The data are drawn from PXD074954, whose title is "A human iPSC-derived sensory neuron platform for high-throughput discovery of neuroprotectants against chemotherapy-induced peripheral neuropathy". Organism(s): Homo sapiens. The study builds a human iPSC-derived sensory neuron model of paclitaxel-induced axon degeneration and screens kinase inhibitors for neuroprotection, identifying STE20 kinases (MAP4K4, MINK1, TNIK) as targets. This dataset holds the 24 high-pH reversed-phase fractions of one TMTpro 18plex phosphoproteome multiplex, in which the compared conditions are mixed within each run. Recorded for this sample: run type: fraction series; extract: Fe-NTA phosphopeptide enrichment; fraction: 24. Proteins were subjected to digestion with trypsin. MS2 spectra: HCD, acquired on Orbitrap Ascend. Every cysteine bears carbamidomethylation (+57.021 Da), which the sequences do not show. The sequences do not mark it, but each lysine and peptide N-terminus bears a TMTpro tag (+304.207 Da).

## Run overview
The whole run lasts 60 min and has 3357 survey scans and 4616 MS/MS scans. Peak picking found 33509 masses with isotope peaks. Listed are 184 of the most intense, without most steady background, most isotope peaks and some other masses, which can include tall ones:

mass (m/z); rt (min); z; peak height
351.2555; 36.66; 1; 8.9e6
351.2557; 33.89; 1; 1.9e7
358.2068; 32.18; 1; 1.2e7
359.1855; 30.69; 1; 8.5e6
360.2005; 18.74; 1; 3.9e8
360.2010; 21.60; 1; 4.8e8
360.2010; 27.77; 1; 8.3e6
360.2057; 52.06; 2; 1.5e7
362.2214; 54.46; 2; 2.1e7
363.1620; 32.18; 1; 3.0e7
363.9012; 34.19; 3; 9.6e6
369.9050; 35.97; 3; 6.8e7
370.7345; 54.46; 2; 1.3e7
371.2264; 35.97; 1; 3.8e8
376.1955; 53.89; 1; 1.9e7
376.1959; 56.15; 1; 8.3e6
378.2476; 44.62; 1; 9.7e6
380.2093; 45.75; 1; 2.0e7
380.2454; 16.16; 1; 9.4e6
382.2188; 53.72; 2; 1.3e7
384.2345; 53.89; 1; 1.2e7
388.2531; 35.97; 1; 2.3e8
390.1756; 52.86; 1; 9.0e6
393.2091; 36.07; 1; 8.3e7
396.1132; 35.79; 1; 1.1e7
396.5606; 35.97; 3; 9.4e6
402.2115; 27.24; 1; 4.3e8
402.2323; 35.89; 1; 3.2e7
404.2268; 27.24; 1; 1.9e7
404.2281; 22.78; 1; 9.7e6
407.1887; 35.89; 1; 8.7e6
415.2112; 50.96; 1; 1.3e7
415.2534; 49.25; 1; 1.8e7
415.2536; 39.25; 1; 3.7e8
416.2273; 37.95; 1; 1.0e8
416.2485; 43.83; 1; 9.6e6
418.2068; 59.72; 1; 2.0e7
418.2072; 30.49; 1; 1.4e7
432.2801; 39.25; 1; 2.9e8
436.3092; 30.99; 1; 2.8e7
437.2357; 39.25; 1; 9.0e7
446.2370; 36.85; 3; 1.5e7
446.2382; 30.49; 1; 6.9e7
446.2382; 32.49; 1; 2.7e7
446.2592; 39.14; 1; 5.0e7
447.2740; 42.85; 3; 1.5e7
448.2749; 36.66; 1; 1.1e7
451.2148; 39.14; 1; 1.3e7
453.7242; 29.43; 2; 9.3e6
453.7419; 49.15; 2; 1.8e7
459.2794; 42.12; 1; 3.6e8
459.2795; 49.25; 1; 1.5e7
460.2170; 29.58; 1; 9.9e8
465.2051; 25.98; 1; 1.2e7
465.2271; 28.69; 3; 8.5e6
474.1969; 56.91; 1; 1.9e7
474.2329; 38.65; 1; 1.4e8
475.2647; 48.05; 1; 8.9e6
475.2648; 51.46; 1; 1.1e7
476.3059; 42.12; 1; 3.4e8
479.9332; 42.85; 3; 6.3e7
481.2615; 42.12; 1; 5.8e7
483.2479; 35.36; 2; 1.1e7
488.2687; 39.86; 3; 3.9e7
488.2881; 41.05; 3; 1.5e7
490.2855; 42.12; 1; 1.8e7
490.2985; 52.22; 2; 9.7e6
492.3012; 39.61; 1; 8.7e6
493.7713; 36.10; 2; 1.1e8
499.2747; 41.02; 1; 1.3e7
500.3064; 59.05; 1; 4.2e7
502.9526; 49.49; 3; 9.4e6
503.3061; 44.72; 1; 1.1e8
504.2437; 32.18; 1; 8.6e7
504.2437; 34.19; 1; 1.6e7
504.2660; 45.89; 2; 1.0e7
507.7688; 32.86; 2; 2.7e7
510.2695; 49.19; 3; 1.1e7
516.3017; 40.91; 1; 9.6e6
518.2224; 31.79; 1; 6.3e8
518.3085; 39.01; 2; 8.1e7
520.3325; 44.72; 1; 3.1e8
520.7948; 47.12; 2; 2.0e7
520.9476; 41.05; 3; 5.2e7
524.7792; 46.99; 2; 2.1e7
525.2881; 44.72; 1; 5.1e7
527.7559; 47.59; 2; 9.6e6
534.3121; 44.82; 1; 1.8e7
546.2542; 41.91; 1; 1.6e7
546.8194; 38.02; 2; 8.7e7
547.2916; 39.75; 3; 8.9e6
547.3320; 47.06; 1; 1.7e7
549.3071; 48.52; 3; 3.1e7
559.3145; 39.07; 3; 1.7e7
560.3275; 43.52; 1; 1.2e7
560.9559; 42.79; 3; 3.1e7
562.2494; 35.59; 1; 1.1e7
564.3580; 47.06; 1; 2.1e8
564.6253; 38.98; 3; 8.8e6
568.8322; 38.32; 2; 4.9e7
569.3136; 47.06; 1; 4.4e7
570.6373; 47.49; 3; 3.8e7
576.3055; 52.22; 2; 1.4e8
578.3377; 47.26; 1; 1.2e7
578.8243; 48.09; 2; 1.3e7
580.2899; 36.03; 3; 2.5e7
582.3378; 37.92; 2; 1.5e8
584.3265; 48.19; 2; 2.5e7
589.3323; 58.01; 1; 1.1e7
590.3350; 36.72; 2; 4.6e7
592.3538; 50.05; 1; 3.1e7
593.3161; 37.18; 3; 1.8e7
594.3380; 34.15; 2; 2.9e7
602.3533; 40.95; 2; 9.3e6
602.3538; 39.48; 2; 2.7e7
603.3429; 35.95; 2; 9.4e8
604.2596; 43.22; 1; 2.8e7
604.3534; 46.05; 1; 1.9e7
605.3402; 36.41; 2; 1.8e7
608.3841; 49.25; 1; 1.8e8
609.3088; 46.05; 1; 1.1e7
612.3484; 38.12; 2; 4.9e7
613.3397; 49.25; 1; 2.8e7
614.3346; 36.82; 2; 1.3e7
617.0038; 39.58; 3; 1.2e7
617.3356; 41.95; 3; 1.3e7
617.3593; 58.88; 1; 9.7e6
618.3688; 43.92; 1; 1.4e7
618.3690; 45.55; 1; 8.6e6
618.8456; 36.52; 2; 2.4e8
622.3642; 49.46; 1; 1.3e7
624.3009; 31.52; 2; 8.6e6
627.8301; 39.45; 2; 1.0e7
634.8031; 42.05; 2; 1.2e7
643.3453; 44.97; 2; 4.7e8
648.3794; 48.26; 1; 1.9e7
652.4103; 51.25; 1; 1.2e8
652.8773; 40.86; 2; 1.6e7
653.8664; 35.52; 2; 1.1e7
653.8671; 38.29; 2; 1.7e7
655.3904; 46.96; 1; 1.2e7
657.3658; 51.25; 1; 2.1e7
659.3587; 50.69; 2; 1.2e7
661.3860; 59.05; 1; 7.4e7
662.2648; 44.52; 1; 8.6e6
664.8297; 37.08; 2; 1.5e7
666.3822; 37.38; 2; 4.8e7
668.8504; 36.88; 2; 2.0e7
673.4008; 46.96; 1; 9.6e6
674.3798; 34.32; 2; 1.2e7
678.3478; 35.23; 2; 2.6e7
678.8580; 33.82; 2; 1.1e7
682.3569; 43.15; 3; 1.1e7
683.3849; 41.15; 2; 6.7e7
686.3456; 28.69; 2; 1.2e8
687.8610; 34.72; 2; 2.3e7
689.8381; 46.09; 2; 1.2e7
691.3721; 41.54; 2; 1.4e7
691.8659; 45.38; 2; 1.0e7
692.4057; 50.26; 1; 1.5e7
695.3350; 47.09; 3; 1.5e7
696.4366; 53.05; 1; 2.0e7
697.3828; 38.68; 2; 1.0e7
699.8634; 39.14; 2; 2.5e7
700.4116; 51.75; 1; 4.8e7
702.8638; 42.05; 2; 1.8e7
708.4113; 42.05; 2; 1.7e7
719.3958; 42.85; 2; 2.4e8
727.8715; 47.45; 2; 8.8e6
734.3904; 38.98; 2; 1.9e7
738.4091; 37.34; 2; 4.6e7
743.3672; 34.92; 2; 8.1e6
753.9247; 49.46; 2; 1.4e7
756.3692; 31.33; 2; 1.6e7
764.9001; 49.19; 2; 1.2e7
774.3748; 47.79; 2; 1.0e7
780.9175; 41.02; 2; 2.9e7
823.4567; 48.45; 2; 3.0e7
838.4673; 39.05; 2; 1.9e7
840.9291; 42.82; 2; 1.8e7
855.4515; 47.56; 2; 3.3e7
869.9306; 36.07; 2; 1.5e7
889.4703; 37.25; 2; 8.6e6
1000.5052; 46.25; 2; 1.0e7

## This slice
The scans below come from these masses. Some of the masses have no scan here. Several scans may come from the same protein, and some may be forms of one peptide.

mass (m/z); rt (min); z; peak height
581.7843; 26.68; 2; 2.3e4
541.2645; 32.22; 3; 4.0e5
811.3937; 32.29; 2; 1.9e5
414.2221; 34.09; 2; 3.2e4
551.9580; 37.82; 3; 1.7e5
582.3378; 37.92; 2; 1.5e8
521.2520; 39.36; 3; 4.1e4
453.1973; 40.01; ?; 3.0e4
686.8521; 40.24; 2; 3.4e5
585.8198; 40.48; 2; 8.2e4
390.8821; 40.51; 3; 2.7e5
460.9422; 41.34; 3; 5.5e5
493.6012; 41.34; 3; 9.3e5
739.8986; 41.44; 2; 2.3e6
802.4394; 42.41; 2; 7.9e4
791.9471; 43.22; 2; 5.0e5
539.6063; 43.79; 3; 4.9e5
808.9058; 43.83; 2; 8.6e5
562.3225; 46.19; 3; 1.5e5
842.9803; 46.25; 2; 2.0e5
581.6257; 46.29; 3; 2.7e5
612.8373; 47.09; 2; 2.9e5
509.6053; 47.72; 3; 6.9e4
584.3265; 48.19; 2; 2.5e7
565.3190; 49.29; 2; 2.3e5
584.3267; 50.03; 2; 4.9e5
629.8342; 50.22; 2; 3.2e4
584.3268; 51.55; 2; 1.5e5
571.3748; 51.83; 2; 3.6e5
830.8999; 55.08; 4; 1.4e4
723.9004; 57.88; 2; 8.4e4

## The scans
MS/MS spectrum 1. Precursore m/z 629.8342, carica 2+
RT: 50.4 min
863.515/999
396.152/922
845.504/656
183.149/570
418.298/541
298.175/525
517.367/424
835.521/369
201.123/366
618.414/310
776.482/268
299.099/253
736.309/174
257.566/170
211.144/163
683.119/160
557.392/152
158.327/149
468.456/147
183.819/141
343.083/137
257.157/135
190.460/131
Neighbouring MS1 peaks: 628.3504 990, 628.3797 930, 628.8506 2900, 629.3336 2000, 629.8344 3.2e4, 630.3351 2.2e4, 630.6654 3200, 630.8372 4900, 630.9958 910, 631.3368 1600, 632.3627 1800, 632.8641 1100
Sequence: LVTTGSPIS[+79.9663]
Estimated confidence: 99%
Protein: Bile salt export pump (ABCB11, O95342)
Peak assignments:
183.149 internal-PI-CO
201.123 y2-H3PO4
211.144 internal-PI
298.175 y3-H3PO4
299.099 y2
396.152 y3
418.298 b1
517.367 b2
618.414 b3
776.482 b5
835.521 a6
845.504 b6-H2O
863.515 b6

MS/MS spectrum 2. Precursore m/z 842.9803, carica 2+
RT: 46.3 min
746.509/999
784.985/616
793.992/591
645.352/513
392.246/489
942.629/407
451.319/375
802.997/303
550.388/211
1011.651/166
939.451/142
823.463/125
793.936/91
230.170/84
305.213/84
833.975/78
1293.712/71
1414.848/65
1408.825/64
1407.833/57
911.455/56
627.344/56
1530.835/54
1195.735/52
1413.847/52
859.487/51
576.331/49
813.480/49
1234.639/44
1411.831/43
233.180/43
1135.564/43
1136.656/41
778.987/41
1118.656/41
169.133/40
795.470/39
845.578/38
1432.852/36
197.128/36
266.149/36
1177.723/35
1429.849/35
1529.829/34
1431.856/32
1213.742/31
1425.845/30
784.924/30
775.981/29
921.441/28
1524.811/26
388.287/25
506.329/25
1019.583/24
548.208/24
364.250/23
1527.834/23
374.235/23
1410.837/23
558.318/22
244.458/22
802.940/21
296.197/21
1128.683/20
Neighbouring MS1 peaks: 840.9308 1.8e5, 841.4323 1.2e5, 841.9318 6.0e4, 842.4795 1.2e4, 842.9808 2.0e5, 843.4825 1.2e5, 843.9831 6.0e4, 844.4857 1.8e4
Sequence: SPSS[+79.9663]PVPVVK
Estimated confidence: 99%
Protein: Coiled-coil domain-containing protein 66 (CCDC66, A2RUB6)
Peak assignments:
169.133 internal-PV-CO
197.128 internal-PV
296.197 internal-VPV
305.213 cleaved tag
364.250 a1
392.246 b1
451.319 y1
506.329 y7-H3PO4²⁺
548.208 internal-PSS[+79.9663]PV
550.388 y2
558.318 b3-H2O
576.331 b3
645.352 b4-H3PO4
746.509 y4
793.992 precursor-H3PO4²⁺
833.975 precursor-H2O²⁺
845.578 y5
911.455 a6
921.441 b6-H2O
939.451 b6
942.629 y6
1011.651 y7-H3PO4
1135.564 b8
1136.656 b9-H3PO4
1195.735 y9-H3PO4
1234.639 b9
1293.712 y9

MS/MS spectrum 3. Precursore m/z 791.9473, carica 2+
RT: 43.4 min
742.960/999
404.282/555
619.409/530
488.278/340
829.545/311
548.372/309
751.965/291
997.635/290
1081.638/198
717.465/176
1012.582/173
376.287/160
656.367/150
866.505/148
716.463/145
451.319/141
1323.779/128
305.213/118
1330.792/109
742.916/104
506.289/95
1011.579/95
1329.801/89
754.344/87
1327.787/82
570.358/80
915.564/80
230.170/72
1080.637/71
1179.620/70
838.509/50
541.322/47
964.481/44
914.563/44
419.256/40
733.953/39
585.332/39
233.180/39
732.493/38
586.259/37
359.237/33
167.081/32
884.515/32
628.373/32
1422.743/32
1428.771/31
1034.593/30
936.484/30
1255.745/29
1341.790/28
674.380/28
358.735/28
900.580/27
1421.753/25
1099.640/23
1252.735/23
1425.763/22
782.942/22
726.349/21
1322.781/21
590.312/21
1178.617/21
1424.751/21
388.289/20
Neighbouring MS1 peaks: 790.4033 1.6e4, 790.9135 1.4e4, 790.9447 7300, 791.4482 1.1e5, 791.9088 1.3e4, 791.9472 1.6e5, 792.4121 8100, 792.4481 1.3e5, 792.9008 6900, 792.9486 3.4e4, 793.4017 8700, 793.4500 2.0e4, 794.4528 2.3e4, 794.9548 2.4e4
Sequence: GGS[+79.9663]PAPLPAK
Estimated confidence: 99%
Protein: BRD4-interacting chromatin-remodeling complex-associated protein (BICRA, Q9NZM4)
Peak assignments:
305.213 cleaved tag
419.256 b2
451.319 y1
488.278 b3-H3PO4
585.332 b4-H3PO4
586.259 b3
619.409 y3
656.367 b5-H3PO4
726.349 a5
732.493 y4
742.960 precursor-H3PO4²⁺
754.344 b5
782.942 precursor-H2O²⁺
829.545 y5
866.505 b7-H3PO4
900.580 y6
936.484 a7
964.481 b7
997.635 y7
1034.593 b9-H3PO4

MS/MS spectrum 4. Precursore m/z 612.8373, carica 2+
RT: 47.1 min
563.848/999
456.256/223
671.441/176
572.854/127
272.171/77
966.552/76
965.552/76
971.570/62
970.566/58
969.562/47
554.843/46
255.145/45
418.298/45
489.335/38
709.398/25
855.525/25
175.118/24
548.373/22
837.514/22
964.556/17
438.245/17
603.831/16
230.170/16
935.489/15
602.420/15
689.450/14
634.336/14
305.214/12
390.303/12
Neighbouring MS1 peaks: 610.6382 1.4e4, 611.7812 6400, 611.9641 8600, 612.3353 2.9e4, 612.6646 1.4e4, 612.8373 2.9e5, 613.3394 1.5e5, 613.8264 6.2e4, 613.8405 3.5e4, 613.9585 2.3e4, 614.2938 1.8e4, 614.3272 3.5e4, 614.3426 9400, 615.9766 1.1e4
Sequence: LALS[+79.9663]PSPR
Estimated confidence: 80%
Runners-up: LALSPS[+79.9663]PR (10%)
The site of the modification is ambiguous.
Protein: Integrator complex subunit 7 (INTS7, Q9NVH2)
Peak assignments, taking the likeliest candidate:
175.118 y1
255.145 y2-NH3
272.171 y2
305.214 cleaved tag
390.303 a1
418.298 b1
438.245 y4-H2O
456.256 y4
489.335 b2
563.848 precursor-H3PO4²⁺
602.420 b3
603.831 precursor-H2O²⁺
671.441 b4-H3PO4
709.398 y7-H3PO4
855.525 b6-H3PO4
935.489 b6-H2O

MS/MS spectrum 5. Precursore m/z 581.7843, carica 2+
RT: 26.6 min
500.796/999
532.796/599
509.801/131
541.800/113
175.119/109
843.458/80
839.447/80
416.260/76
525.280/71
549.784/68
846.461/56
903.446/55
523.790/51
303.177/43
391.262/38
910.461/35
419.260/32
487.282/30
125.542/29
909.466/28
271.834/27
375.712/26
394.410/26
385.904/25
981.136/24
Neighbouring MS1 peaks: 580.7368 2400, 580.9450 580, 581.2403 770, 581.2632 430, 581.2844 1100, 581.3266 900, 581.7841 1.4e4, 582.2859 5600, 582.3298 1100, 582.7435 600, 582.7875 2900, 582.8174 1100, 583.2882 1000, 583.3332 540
Sequence: NM[+15.9949]T[+79.9663]LAGR
Estimated confidence: 65%
Runners-up: something unlisted (35%)
Protein: Ral GTPase-activating protein subunit alpha-1 (RALGAPA1, Q6GYQ0), if the peptide is right
Peak assignments:
175.119 y1
303.177 y3
391.262 a1
416.260 y4
419.260 b1
532.796 precursor-H3PO4²⁺
549.784 precursor-CH4SO²⁺

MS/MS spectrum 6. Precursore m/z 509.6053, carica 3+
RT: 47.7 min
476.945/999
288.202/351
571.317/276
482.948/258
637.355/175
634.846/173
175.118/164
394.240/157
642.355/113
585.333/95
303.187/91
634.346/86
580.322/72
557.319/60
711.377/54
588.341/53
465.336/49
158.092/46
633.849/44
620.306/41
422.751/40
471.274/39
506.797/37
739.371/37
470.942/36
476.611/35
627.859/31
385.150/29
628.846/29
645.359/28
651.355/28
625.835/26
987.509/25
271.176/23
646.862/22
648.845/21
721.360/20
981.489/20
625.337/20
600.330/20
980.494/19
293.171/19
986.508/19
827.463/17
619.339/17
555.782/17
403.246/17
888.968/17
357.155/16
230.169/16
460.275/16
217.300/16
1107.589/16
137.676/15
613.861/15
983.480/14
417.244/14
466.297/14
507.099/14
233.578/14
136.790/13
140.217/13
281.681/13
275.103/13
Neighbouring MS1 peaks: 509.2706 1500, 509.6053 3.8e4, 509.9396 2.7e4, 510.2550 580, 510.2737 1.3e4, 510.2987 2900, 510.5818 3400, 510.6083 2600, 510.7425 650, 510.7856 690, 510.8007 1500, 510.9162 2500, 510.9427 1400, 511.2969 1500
Sequence: SGRLS[+79.9663]GPAELR
Estimated confidence: 99%
Protein: Melanoma inhibitory activity protein 2 (MIA2, Q96PC5)
Peak assignments:
158.092 y1-NH3
175.118 y1
271.176 y2-NH3
288.202 y2
293.171 y5²⁺
303.187 b3²⁺
394.240 b5-H3PO4²⁺
417.244 y3
422.751 b6-H3PO4²⁺
471.274 b7-H3PO4²⁺
476.945 precursor-H3PO4³⁺
506.797 b8-H3PO4²⁺
555.782 b8²⁺
571.317 b9-H3PO4²⁺
585.333 y5
588.341 b3-NH3
620.306 b9²⁺
627.859 b10-H3PO4²⁺
642.355 y6
711.377 y7-H3PO4

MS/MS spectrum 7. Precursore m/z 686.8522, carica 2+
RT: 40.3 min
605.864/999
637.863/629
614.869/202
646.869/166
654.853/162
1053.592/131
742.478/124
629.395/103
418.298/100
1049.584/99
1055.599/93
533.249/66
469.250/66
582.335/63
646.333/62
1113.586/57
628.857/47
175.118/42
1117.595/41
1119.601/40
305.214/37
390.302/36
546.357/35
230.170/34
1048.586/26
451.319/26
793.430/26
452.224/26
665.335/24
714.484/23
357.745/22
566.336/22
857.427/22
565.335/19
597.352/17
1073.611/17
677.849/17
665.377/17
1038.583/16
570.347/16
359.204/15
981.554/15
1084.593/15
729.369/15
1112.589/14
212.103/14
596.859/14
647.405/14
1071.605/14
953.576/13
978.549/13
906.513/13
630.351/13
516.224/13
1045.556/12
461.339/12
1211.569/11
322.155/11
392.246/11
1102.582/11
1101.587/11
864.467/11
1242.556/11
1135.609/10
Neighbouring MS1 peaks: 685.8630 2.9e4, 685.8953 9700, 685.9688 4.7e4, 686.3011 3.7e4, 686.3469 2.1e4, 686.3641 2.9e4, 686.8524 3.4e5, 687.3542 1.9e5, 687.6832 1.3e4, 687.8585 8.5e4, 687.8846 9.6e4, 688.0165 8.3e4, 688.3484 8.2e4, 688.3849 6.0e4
Sequence: IQT[+79.9663]LPNM[+15.9949]R
Estimated confidence: 99%
Protein: Apoptosis-stimulating of p53 protein 2 (TP53BP2, Q13625)
Peak assignments:
175.118 y1
305.214 cleaved tag
322.155 y2
390.302 a1
418.298 b1
469.250 y4-CH4SO
516.224 y4-NH3
533.249 y4
546.357 b2
582.335 y5-CH4SO
629.395 b3-H3PO4
637.863 precursor-H3PO4²⁺
646.333 y5
654.853 precursor-CH4SO²⁺
677.849 precursor-H2O²⁺
729.369 y6-H3PO4
742.478 b4-H3PO4
857.427 y7-H3PO4
953.576 b6-H3PO4

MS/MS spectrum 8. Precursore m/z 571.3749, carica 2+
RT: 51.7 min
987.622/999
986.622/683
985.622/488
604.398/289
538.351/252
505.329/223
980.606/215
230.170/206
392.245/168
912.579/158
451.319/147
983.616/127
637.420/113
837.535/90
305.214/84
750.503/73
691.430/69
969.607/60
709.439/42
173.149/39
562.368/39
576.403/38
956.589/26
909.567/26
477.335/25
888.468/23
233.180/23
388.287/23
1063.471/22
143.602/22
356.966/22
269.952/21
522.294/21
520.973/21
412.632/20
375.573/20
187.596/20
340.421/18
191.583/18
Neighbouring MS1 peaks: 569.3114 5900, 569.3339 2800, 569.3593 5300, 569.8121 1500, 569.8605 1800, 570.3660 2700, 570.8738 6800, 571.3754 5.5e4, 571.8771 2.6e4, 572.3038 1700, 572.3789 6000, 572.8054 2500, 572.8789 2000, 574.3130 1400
Sequence: no reliable match

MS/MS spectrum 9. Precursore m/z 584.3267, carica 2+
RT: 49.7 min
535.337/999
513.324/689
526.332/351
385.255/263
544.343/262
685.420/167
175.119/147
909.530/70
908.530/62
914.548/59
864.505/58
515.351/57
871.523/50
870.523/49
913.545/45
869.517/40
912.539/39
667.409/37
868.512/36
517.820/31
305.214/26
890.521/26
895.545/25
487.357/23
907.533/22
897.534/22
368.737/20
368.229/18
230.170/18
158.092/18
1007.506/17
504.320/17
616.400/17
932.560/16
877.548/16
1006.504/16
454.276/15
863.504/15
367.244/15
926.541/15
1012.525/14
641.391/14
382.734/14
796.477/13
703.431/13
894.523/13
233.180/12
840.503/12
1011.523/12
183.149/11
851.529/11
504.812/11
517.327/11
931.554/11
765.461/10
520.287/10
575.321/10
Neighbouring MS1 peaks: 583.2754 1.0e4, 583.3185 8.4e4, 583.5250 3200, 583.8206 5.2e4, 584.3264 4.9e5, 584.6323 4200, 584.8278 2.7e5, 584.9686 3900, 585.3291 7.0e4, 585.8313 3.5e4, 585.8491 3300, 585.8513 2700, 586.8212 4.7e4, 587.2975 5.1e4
Sequence: PLTS[+79.9663]PLR
Estimated confidence: 60%
Runners-up: something unlisted (40%)
Peak assignments:
158.092 y1-NH3
175.119 y1
305.214 cleaved tag
367.244 y3-H2O
368.229 y3-NH3
385.255 y3
454.276 y4-H3PO4
487.357 a2
515.351 b2
535.337 precursor-H3PO4²⁺
575.321 precursor-H2O²⁺
616.400 b3
685.420 b4-H3PO4
895.545 b6-H3PO4

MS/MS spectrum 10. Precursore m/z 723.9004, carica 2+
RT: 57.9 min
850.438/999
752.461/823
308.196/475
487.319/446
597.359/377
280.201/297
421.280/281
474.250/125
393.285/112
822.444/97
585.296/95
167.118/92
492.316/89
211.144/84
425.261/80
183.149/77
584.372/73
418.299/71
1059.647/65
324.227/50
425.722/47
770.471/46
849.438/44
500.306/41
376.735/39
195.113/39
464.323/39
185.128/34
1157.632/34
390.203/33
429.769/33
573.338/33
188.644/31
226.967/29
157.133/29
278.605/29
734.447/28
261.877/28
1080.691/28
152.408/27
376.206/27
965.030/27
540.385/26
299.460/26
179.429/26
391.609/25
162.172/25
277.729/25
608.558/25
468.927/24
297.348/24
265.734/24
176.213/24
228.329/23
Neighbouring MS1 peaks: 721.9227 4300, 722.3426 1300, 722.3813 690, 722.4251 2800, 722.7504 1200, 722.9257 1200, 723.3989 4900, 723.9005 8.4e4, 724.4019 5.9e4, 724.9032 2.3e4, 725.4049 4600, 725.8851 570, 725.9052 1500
Sequence: LS[+79.9663]PPAPPLLAS
Estimated confidence: 99%
Protein: Insulin receptor substrate 2 (IRS2, Q9Y4H2)
Peak assignments:
157.133 internal-LA-CO
167.118 internal-PP-CO
183.149 internal-PL-CO
185.128 internal-LA
195.113 internal-PP
211.144 internal-PL
308.196 internal-PPL
324.227 internal-PLL
418.299 b1
421.280 internal-PPLL
487.319 b2-H3PO4
492.316 internal-PPLLA
500.306 y5
573.338 internal-PPAPPL
584.372 b3-H3PO4
585.296 b2
597.359 y6
752.461 b5-H3PO4
822.444 a5
850.438 b5
1059.647 b8-H3PO4
1157.632 b8

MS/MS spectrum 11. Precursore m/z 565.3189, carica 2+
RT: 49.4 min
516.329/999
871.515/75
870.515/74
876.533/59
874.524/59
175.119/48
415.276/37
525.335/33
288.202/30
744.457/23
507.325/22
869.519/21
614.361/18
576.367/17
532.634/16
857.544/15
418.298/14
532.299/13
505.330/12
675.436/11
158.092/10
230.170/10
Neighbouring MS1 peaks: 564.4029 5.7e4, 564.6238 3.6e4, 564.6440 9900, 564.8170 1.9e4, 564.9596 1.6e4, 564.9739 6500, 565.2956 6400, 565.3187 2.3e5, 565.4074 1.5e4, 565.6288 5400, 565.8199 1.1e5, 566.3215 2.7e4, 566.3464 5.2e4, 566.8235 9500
Sequence: LSAVS[+79.9663]LR
Estimated confidence: 95%
Protein: Sorting nexin-17 (SNX17, Q15036)
Peak assignments:
158.092 y1-NH3
175.119 y1
288.202 y2
418.298 b1
505.330 b2
516.329 precursor-H3PO4²⁺
576.367 b3
614.361 y6-H3PO4
675.436 b4
744.457 b5-H3PO4
857.544 b6-H3PO4

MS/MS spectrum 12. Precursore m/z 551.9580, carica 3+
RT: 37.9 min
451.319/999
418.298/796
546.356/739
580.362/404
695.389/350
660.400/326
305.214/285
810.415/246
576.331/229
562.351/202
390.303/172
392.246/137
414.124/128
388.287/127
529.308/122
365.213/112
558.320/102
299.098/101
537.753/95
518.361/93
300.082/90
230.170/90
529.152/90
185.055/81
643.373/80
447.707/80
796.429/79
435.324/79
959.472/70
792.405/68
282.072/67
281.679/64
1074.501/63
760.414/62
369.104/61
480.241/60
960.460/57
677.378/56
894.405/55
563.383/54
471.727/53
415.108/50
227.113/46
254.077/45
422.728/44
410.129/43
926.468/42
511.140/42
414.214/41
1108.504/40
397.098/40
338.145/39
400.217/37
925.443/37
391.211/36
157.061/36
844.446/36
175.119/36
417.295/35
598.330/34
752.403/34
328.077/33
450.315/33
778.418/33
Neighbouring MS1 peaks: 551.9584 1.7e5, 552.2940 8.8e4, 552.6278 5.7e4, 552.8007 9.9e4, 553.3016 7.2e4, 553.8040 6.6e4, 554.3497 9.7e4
Sequence: LQNS[-18.0106]DDDEK
Estimated confidence: 90%
Protein: RNA polymerase-associated protein LEO1 (LEO1, Q8WVC0)
Peak assignments:
157.061 internal-S[-18.0106]D-CO
185.055 internal-S[-18.0106]D
281.679 y2-H2O²⁺
282.072 internal-S[-18.0106]DD-H2O
299.098 internal-NS[-18.0106]D
300.082 internal-S[-18.0106]DD
305.214 cleaved tag
390.303 a1
414.124 internal-NS[-18.0106]DD
415.108 internal-S[-18.0106]DDD
418.298 b1
451.319 y1
518.361 a2
546.356 b2
562.351 y2-H2O
580.362 y2
643.373 b3-NH3
660.400 b3
677.378 y3-H2O
695.389 y3
792.405 y4-H2O
810.415 y4
844.446 b5
925.443 y5
959.472 b6
1074.501 b7
1108.504 y7

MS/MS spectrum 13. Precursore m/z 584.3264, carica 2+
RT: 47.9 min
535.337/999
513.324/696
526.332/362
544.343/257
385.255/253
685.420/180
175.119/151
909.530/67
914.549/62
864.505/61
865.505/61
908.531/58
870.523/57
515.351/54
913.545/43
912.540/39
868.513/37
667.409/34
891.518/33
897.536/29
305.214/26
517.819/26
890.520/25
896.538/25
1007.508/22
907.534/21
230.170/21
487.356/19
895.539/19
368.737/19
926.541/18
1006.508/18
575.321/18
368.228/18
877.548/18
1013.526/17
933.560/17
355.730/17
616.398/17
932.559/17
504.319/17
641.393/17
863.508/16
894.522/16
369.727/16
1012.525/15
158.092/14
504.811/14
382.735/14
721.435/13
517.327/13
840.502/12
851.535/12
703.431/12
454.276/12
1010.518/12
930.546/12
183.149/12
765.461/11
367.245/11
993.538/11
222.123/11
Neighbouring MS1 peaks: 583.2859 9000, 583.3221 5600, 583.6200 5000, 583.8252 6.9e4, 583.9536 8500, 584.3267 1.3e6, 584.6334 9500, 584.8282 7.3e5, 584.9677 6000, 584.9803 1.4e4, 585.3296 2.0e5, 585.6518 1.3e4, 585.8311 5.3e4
Sequence: PLTS[+79.9663]PLR
Estimated confidence: 60%
Runners-up: something unlisted (40%)
Peak assignments:
158.092 y1-NH3
175.119 y1
305.214 cleaved tag
367.245 y3-H2O
368.228 y3-NH3
385.255 y3
454.276 y4-H3PO4
487.356 a2
515.351 b2
535.337 precursor-H3PO4²⁺
575.321 precursor-H2O²⁺
616.398 b3
685.420 b4-H3PO4
993.538 b6

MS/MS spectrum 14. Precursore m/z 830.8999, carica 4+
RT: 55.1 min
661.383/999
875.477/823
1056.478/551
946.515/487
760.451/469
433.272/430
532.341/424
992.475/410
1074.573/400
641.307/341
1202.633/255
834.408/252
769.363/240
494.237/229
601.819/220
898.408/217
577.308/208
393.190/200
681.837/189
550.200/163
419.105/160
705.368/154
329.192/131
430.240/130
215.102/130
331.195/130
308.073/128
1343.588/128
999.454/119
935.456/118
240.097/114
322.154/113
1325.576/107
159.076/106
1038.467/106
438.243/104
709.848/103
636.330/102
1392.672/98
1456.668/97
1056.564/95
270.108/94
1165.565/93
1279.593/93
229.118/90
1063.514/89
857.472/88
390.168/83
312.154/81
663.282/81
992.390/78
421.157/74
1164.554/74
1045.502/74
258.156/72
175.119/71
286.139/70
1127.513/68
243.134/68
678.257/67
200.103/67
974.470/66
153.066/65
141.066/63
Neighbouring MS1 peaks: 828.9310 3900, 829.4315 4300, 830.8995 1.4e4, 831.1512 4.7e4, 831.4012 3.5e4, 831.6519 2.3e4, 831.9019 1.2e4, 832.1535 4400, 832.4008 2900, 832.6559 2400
Sequence: QVEVDAQQCM[+15.9949]LEILDTAGTEQFTAM[+15.9949]R
Estimated confidence: 99%
Protein: Ras-related protein Rap-1b (RAP1B, P61224) (or a close relative)
Peak assignments:
141.066 internal-GT-H2O
153.066 y2-NH3²⁺
159.076 internal-GT
175.119 y1
200.103 internal-AQ
215.102 internal-VD
229.118 internal-VE
243.134 internal-LE
258.156 y2-CH4SO
286.139 internal-VDA
308.073 internal-CM[+15.9949]
312.154 y5-H2O²⁺
322.154 y2
329.192 y3-CH4SO
390.168 internal-M[+15.9949]LE
393.190 y3
421.157 internal-CM[+15.9949]L
430.240 y4-CH4SO
433.272 b1
494.237 y4
532.341 b2
550.200 internal-CM[+15.9949]LE
577.308 y5-CH4SO
641.307 y5
661.383 b3
705.368 y6-CH4SO
760.451 b4
769.363 y6
834.408 y7-CH4SO
857.472 b5-H2O
875.477 b5
898.408 y7
935.456 y8-CH4SO
946.515 b6
992.475 y9-CH4SO
999.454 y8
1038.467 y9-H2O
1056.478 y9
1056.564 b7-H2O
1063.514 y10-CH4SO
1074.573 b7
1127.513 y10
1164.554 y11-CH4SO
1165.565 y11-CH4SO+i
1202.633 b8
1279.593 y12-CH4SO
1325.576 y12-H2O
1343.588 y12
1392.672 y13-CH4SO
1456.668 y13

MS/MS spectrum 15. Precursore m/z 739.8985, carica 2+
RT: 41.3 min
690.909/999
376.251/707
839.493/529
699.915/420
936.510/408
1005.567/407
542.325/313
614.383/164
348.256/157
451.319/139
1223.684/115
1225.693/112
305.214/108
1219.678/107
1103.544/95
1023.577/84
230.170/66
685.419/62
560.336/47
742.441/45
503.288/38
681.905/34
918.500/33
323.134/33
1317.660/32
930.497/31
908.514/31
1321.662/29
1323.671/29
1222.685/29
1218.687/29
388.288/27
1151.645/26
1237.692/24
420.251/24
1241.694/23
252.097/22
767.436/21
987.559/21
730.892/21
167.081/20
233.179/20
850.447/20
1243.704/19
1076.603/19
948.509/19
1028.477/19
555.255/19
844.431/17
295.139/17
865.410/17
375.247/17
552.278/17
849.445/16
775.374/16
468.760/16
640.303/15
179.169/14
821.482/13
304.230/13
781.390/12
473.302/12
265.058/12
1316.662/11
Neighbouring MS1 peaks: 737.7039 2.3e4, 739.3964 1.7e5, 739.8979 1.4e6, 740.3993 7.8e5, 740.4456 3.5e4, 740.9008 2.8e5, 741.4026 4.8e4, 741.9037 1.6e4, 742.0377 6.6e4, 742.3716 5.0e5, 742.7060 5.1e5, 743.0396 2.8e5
Sequence: APS[+79.9663]PGAYK
Estimated confidence: 99%
Protein: Atrophin-1 (ATN1, P54259)
Peak assignments:
265.058 internal-PS[+79.9663]
305.214 cleaved tag
348.256 a1
376.251 b1
420.251 y5²⁺
451.319 y1
473.302 b2
503.288 y7-H3PO4²⁺
542.325 b3-H3PO4
552.278 y7²⁺
614.383 y2
640.303 b3
685.419 y3
690.909 precursor-H3PO4²⁺
730.892 precursor-H2O²⁺
742.441 y4
767.436 b6-H3PO4
839.493 y5
865.410 b6
908.514 y6-H3PO4
930.497 b7-H3PO4
1005.567 y7-H3PO4
1028.477 b7
1103.544 y7

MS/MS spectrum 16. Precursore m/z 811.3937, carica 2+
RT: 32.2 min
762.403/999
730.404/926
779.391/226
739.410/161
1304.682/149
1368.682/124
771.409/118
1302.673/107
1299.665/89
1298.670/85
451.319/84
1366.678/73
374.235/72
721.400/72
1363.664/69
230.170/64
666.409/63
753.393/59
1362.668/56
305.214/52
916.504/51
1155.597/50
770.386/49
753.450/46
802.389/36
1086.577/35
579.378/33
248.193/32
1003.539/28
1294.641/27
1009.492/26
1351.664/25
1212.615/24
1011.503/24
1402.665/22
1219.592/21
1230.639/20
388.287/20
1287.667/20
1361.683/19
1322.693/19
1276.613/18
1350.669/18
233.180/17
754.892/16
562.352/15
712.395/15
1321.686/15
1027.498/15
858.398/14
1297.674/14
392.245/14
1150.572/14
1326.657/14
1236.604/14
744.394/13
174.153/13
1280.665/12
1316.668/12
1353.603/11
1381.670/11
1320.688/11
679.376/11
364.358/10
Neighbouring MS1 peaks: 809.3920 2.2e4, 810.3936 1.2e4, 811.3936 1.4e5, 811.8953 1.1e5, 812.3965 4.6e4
Sequence: S[+79.9663]M[+15.9949]SYSSQK
Estimated confidence: 95%
Protein: Palmitoyltransferase ZDHHC5 (ZDHHC5, Q9C0B5)
Peak assignments:
305.214 cleaved tag
451.319 y1
562.352 y2-NH3
579.378 y2
666.409 y3
762.403 precursor-H3PO4²⁺
779.391 precursor-CH4SO²⁺
802.389 precursor-H2O²⁺
858.398 b5-H3PO4
916.504 y5
1003.539 y6
1086.577 y7-CH4SO
1150.572 y7

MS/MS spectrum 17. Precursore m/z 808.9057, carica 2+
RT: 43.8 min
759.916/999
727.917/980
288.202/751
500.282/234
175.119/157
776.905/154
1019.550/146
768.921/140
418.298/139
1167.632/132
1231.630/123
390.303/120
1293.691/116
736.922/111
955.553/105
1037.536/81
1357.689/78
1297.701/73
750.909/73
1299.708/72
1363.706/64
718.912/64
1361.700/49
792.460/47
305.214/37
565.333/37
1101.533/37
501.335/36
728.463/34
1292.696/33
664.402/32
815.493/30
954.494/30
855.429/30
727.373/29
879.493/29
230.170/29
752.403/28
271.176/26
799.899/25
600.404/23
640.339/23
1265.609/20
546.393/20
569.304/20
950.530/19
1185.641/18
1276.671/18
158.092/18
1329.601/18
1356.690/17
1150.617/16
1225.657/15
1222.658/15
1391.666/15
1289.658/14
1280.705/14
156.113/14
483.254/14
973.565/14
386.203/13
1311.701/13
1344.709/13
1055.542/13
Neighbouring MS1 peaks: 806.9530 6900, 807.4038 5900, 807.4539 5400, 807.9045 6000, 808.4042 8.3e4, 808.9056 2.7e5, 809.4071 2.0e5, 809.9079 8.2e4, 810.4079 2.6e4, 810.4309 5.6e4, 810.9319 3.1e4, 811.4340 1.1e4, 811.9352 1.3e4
Sequence: IM[+15.9949]VQSAS[+79.9663]PDIR
Estimated confidence: 99%
Protein: Kinesin-like protein KIF13B (KIF13B, Q9NQT8)
Peak assignments:
158.092 y1-NH3
175.119 y1
271.176 y2-NH3
288.202 y2
305.214 cleaved tag
386.203 y3-NH3
390.303 a1
418.298 b1
483.254 y4-NH3
500.282 y4
501.335 b2-CH4SO
565.333 b2
569.304 y5-H3PO4
600.404 b3-CH4SO
640.339 y6-H3PO4
664.402 b3
727.373 y7-H3PO4
728.463 b4-CH4SO
759.916 precursor-H3PO4²⁺
776.905 precursor-CH4SO²⁺
792.460 b4
799.899 precursor-H2O²⁺
815.493 b5-CH4SO
855.429 y8-H3PO4
879.493 b5
950.530 b6
954.494 y9-H3PO4
1019.550 b7-H3PO4
1101.533 y10-H3PO4
1231.630 b9-H3PO4
1265.609 b9-CH4SO
1329.601 b9
1344.709 b10-H3PO4

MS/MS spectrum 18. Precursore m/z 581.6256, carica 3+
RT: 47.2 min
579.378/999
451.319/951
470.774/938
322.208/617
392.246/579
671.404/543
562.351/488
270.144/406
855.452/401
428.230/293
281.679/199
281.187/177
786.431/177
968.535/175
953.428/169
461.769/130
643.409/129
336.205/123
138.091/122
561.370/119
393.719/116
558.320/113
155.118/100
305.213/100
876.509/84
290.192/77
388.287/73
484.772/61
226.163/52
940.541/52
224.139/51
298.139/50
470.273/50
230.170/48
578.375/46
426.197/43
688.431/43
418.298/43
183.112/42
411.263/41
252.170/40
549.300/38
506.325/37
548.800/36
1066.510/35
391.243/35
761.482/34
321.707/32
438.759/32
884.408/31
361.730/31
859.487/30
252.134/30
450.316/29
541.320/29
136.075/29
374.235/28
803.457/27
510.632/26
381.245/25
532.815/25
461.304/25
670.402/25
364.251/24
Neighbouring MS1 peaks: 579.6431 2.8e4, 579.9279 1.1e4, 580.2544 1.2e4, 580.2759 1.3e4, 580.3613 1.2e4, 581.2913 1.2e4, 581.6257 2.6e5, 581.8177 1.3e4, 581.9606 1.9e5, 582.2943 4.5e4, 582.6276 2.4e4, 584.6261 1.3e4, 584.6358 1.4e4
Sequence: SPS[+79.9663]IDS[+79.9663]IQK
Estimated confidence: 98%
Protein: Catenin delta-2 (CTNND2, Q9UQB3) (or a close relative)
Peak assignments:
226.163 y1²⁺
281.679 y2-NH3²⁺
290.192 y2²⁺
305.213 cleaved tag
364.251 a1
381.245 y4-H3PO4²⁺
392.246 b1
438.759 y5-H3PO4²⁺
451.319 y1
461.304 a2
558.320 b3-H3PO4
561.370 y2-H2O
562.351 y2-NH3
579.378 y2
671.404 b4-H3PO4
761.482 y4-H3PO4
786.431 b5-H3PO4
876.509 y5-H3PO4
884.408 b5
953.428 b6-H3PO4
1066.510 b7-H3PO4

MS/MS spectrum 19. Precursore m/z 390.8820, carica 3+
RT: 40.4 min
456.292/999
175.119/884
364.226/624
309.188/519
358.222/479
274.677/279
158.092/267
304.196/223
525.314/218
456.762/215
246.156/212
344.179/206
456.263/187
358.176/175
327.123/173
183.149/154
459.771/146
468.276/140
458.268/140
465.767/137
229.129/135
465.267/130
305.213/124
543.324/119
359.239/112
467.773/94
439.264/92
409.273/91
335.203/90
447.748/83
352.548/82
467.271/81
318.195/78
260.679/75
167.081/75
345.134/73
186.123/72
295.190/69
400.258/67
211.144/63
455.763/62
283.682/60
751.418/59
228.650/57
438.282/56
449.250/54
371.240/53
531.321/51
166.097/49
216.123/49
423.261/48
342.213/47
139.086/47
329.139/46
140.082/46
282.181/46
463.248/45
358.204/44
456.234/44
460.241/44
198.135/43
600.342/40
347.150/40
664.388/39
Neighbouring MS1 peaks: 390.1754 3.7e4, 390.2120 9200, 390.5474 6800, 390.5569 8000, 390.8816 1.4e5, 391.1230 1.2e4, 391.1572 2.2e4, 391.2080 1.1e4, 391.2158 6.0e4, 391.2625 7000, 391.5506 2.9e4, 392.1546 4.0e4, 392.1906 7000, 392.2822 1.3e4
Sequence: SRS[+79.9663]PLAR
Estimated confidence: 99%
Protein: F-box/WD repeat-containing protein 8 (FBXW8, Q8N3Y1)
Peak assignments:
158.092 y1-NH3
175.119 y1
183.149 internal-PL-CO
211.144 internal-PL
228.650 y4²⁺
229.129 y2-NH3
246.156 y2
274.677 b2²⁺
282.181 internal-PLA
305.213 cleaved tag
309.188 b3-H3PO4²⁺
342.213 y3-NH3
358.176 b3²⁺
358.222 precursor-H3PO4³⁺
359.239 y3
438.282 y4-H2O
439.264 y4-NH3
456.292 y4
463.248 b5²⁺
525.314 y5-H3PO4
531.321 b2-NH3

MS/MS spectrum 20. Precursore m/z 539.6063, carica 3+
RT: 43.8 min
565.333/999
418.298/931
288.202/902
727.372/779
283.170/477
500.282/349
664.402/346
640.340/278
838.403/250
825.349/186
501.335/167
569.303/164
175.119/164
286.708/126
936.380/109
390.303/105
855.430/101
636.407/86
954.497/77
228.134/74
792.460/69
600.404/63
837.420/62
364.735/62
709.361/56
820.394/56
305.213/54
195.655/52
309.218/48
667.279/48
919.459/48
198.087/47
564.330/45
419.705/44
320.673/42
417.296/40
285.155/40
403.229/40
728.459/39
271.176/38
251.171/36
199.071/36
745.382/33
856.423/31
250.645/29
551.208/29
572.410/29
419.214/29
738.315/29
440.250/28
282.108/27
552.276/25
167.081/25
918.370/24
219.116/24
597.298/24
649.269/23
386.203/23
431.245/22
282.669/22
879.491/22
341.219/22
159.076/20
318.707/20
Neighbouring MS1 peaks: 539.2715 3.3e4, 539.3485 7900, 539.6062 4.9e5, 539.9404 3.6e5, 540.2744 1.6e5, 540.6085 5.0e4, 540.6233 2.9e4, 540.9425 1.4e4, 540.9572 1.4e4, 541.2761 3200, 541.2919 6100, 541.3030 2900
Same neutral mass as scan 17, at another charge and at about the same time. The peaks in common include scan 17's b1, b2, b3, b4, b5, y1, y2 and y4.
Sequence: IM[+15.9949]VQSAS[+79.9663]PDIR
Estimated confidence: 99%
Protein: Kinesin-like protein KIF13B (KIF13B, Q9NQT8)
Peak assignments:
159.076 internal-SA
175.119 y1
228.134 internal-VQ
250.645 y4²⁺
271.176 y2-NH3
285.155 y5-H3PO4²⁺
288.202 y2
305.213 cleaved tag
320.673 y6-H3PO4²⁺
386.203 y3-NH3
390.303 a1
403.229 y3
418.298 b1
500.282 y4
501.335 b2-CH4SO
565.333 b2
569.303 y5-H3PO4
600.404 b3-CH4SO
636.407 a3
640.340 y6-H3PO4
649.269 y5-H2O
664.402 b3
667.279 y5
727.372 y7-H3PO4
728.459 b4-CH4SO
738.315 y6
792.460 b4
825.349 y7
855.430 y8-H3PO4
879.491 b5
936.380 y8-NH3
954.497 y9-H3PO4

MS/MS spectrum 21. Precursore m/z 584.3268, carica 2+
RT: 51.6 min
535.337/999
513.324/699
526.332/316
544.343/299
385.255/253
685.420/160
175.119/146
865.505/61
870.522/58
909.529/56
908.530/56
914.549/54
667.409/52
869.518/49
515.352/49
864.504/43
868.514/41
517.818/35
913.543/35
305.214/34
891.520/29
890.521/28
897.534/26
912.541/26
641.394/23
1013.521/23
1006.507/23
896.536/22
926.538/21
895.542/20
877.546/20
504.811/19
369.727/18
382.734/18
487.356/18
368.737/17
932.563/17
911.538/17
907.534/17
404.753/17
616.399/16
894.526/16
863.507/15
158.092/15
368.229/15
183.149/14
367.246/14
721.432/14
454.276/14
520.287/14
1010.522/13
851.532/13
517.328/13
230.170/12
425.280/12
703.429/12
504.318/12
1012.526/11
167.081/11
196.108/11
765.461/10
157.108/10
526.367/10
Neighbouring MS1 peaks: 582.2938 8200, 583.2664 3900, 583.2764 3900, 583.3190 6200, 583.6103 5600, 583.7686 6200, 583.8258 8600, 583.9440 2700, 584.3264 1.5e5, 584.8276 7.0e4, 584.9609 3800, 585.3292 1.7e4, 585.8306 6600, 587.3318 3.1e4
Sequence: PLTS[+79.9663]PLR
Estimated confidence: 60%
Runners-up: something unlisted (40%)
Peak assignments:
157.108 y1-H2O
158.092 y1-NH3
175.119 y1
305.214 cleaved tag
367.246 y3-H2O
368.229 y3-NH3
385.255 y3
454.276 y4-H3PO4
487.356 a2
515.352 b2
535.337 precursor-H3PO4²⁺
616.399 b3
685.420 b4-H3PO4
895.542 b6-H3PO4

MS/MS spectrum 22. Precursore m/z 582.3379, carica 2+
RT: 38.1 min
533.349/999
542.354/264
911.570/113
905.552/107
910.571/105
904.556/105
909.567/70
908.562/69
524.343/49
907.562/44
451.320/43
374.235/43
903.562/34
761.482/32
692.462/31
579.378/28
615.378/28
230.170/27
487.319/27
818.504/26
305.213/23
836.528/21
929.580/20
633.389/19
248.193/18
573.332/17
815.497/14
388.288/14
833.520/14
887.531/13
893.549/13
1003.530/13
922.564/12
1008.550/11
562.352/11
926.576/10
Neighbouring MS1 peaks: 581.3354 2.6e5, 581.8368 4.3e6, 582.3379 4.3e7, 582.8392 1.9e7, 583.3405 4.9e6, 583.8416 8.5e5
Sequence: no peptide assigned

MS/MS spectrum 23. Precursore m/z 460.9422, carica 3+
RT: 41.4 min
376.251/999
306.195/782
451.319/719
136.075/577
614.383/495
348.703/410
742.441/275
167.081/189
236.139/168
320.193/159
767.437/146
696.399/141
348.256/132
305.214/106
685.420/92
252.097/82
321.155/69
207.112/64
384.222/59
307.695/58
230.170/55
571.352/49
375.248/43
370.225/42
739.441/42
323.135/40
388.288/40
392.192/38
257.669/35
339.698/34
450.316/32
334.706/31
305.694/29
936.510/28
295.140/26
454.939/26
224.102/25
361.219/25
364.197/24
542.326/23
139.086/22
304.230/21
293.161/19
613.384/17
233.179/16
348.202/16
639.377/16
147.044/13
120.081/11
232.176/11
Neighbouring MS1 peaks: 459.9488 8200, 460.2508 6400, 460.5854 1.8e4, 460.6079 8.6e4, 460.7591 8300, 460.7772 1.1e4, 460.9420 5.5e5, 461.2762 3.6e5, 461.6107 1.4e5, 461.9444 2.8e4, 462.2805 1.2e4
Against scan 15, the neutral mass is about 97.98 Da lighter. Recurring here: scan 15's b1, y1, y2, y3 and y4. Shifted by that mass: that scan's b3 to 542.326, b6 to 767.437.
Sequence: APS[-18.0106]PGAYK
Estimated confidence: 85%
Runners-up: something unlisted (15%)
Protein: Atrophin-1 (ATN1, P54259)
Peak assignments:
136.075 immonium Y
139.086 internal-PS[-18.0106]-CO
167.081 internal-PS[-18.0106]
224.102 internal-S[-18.0106]PG
295.140 internal-S[-18.0106]PGA
305.214 cleaved tag
307.695 y2²⁺
321.155 internal-PS[-18.0106]PG
348.256 a1
376.251 b1
392.192 internal-PS[-18.0106]PGA
451.319 y1
454.939 precursor-H2O³⁺
542.326 b3
614.383 y2
639.377 b4
685.420 y3
696.399 b5
739.441 a6
742.441 y4
767.437 b6

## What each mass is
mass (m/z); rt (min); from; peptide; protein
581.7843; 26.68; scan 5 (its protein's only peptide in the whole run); NM[+15.9949]T[+79.9663]LAGR (uncertain); RALGAPA1, if the peptide is right (rests on one peptide)
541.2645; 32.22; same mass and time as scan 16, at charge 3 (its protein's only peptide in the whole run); S[+79.9663]M[+15.9949]SYSSQK; ZDHHC5 (rests on one peptide)
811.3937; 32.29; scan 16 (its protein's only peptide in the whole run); S[+79.9663]M[+15.9949]SYSSQK; ZDHHC5 (rests on one peptide)
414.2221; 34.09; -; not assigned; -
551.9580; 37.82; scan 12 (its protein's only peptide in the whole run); LQNS[-18.0106]DDDEK; LEO1 (rests on one peptide)
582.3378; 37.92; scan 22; not assigned; -
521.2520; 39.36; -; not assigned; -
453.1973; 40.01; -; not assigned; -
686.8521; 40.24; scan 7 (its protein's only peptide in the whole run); IQT[+79.9663]LPNM[+15.9949]R; TP53BP2 (rests on one peptide)
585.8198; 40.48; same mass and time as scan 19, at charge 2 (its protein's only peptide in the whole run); SRS[+79.9663]PLAR; FBXW8 (rests on one peptide)
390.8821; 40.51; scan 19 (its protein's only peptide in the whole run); SRS[+79.9663]PLAR; FBXW8 (rests on one peptide)
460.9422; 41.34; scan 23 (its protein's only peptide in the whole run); APS[-18.0106]PGAYK; ATN1 (rests on one peptide)
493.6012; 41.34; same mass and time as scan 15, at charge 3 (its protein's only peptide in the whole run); APS[+79.9663]PGAYK; ATN1 (rests on one peptide)
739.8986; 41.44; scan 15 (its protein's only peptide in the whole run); APS[+79.9663]PGAYK; ATN1 (rests on one peptide)
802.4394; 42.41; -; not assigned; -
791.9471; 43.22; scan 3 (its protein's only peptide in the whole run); GGS[+79.9663]PAPLPAK; BICRA (rests on one peptide)
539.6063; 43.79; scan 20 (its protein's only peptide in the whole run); IM[+15.9949]VQSAS[+79.9663]PDIR; KIF13B (rests on one peptide)
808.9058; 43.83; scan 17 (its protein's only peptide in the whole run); IM[+15.9949]VQSAS[+79.9663]PDIR; KIF13B (rests on one peptide)
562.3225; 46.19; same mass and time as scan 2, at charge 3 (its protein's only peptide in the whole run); SPSS[+79.9663]PVPVVK; CCDC66 (rests on one peptide)
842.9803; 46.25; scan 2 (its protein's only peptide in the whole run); SPSS[+79.9663]PVPVVK; CCDC66 (rests on one peptide)
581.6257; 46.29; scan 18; SPS[+79.9663]IDS[+79.9663]IQK; CTNND2 (or a close relative)
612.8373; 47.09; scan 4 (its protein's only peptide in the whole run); LALS[+79.9663]PSPR (site uncertain); INTS7 (rests on one peptide)
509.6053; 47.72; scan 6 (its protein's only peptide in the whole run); SGRLS[+79.9663]GPAELR; MIA2 (rests on one peptide)
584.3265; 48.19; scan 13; PLTS[+79.9663]PLR (uncertain); -
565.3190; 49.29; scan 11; LSAVS[+79.9663]LR; SNX17
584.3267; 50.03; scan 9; PLTS[+79.9663]PLR (uncertain); -
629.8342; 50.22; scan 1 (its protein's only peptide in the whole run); LVTTGSPIS[+79.9663]; ABCB11 (rests on one peptide)
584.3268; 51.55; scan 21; PLTS[+79.9663]PLR (uncertain); -
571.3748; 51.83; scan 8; not assigned; -
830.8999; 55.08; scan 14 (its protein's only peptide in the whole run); QVEVDAQQCM[+15.9949]LEILDTAGTEQFTAM[+15.9949]R; RAP1B (or a close relative) (rests on one peptide)
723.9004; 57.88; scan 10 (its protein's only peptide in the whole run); LS[+79.9663]PPAPPLLAS; IRS2 (rests on one peptide)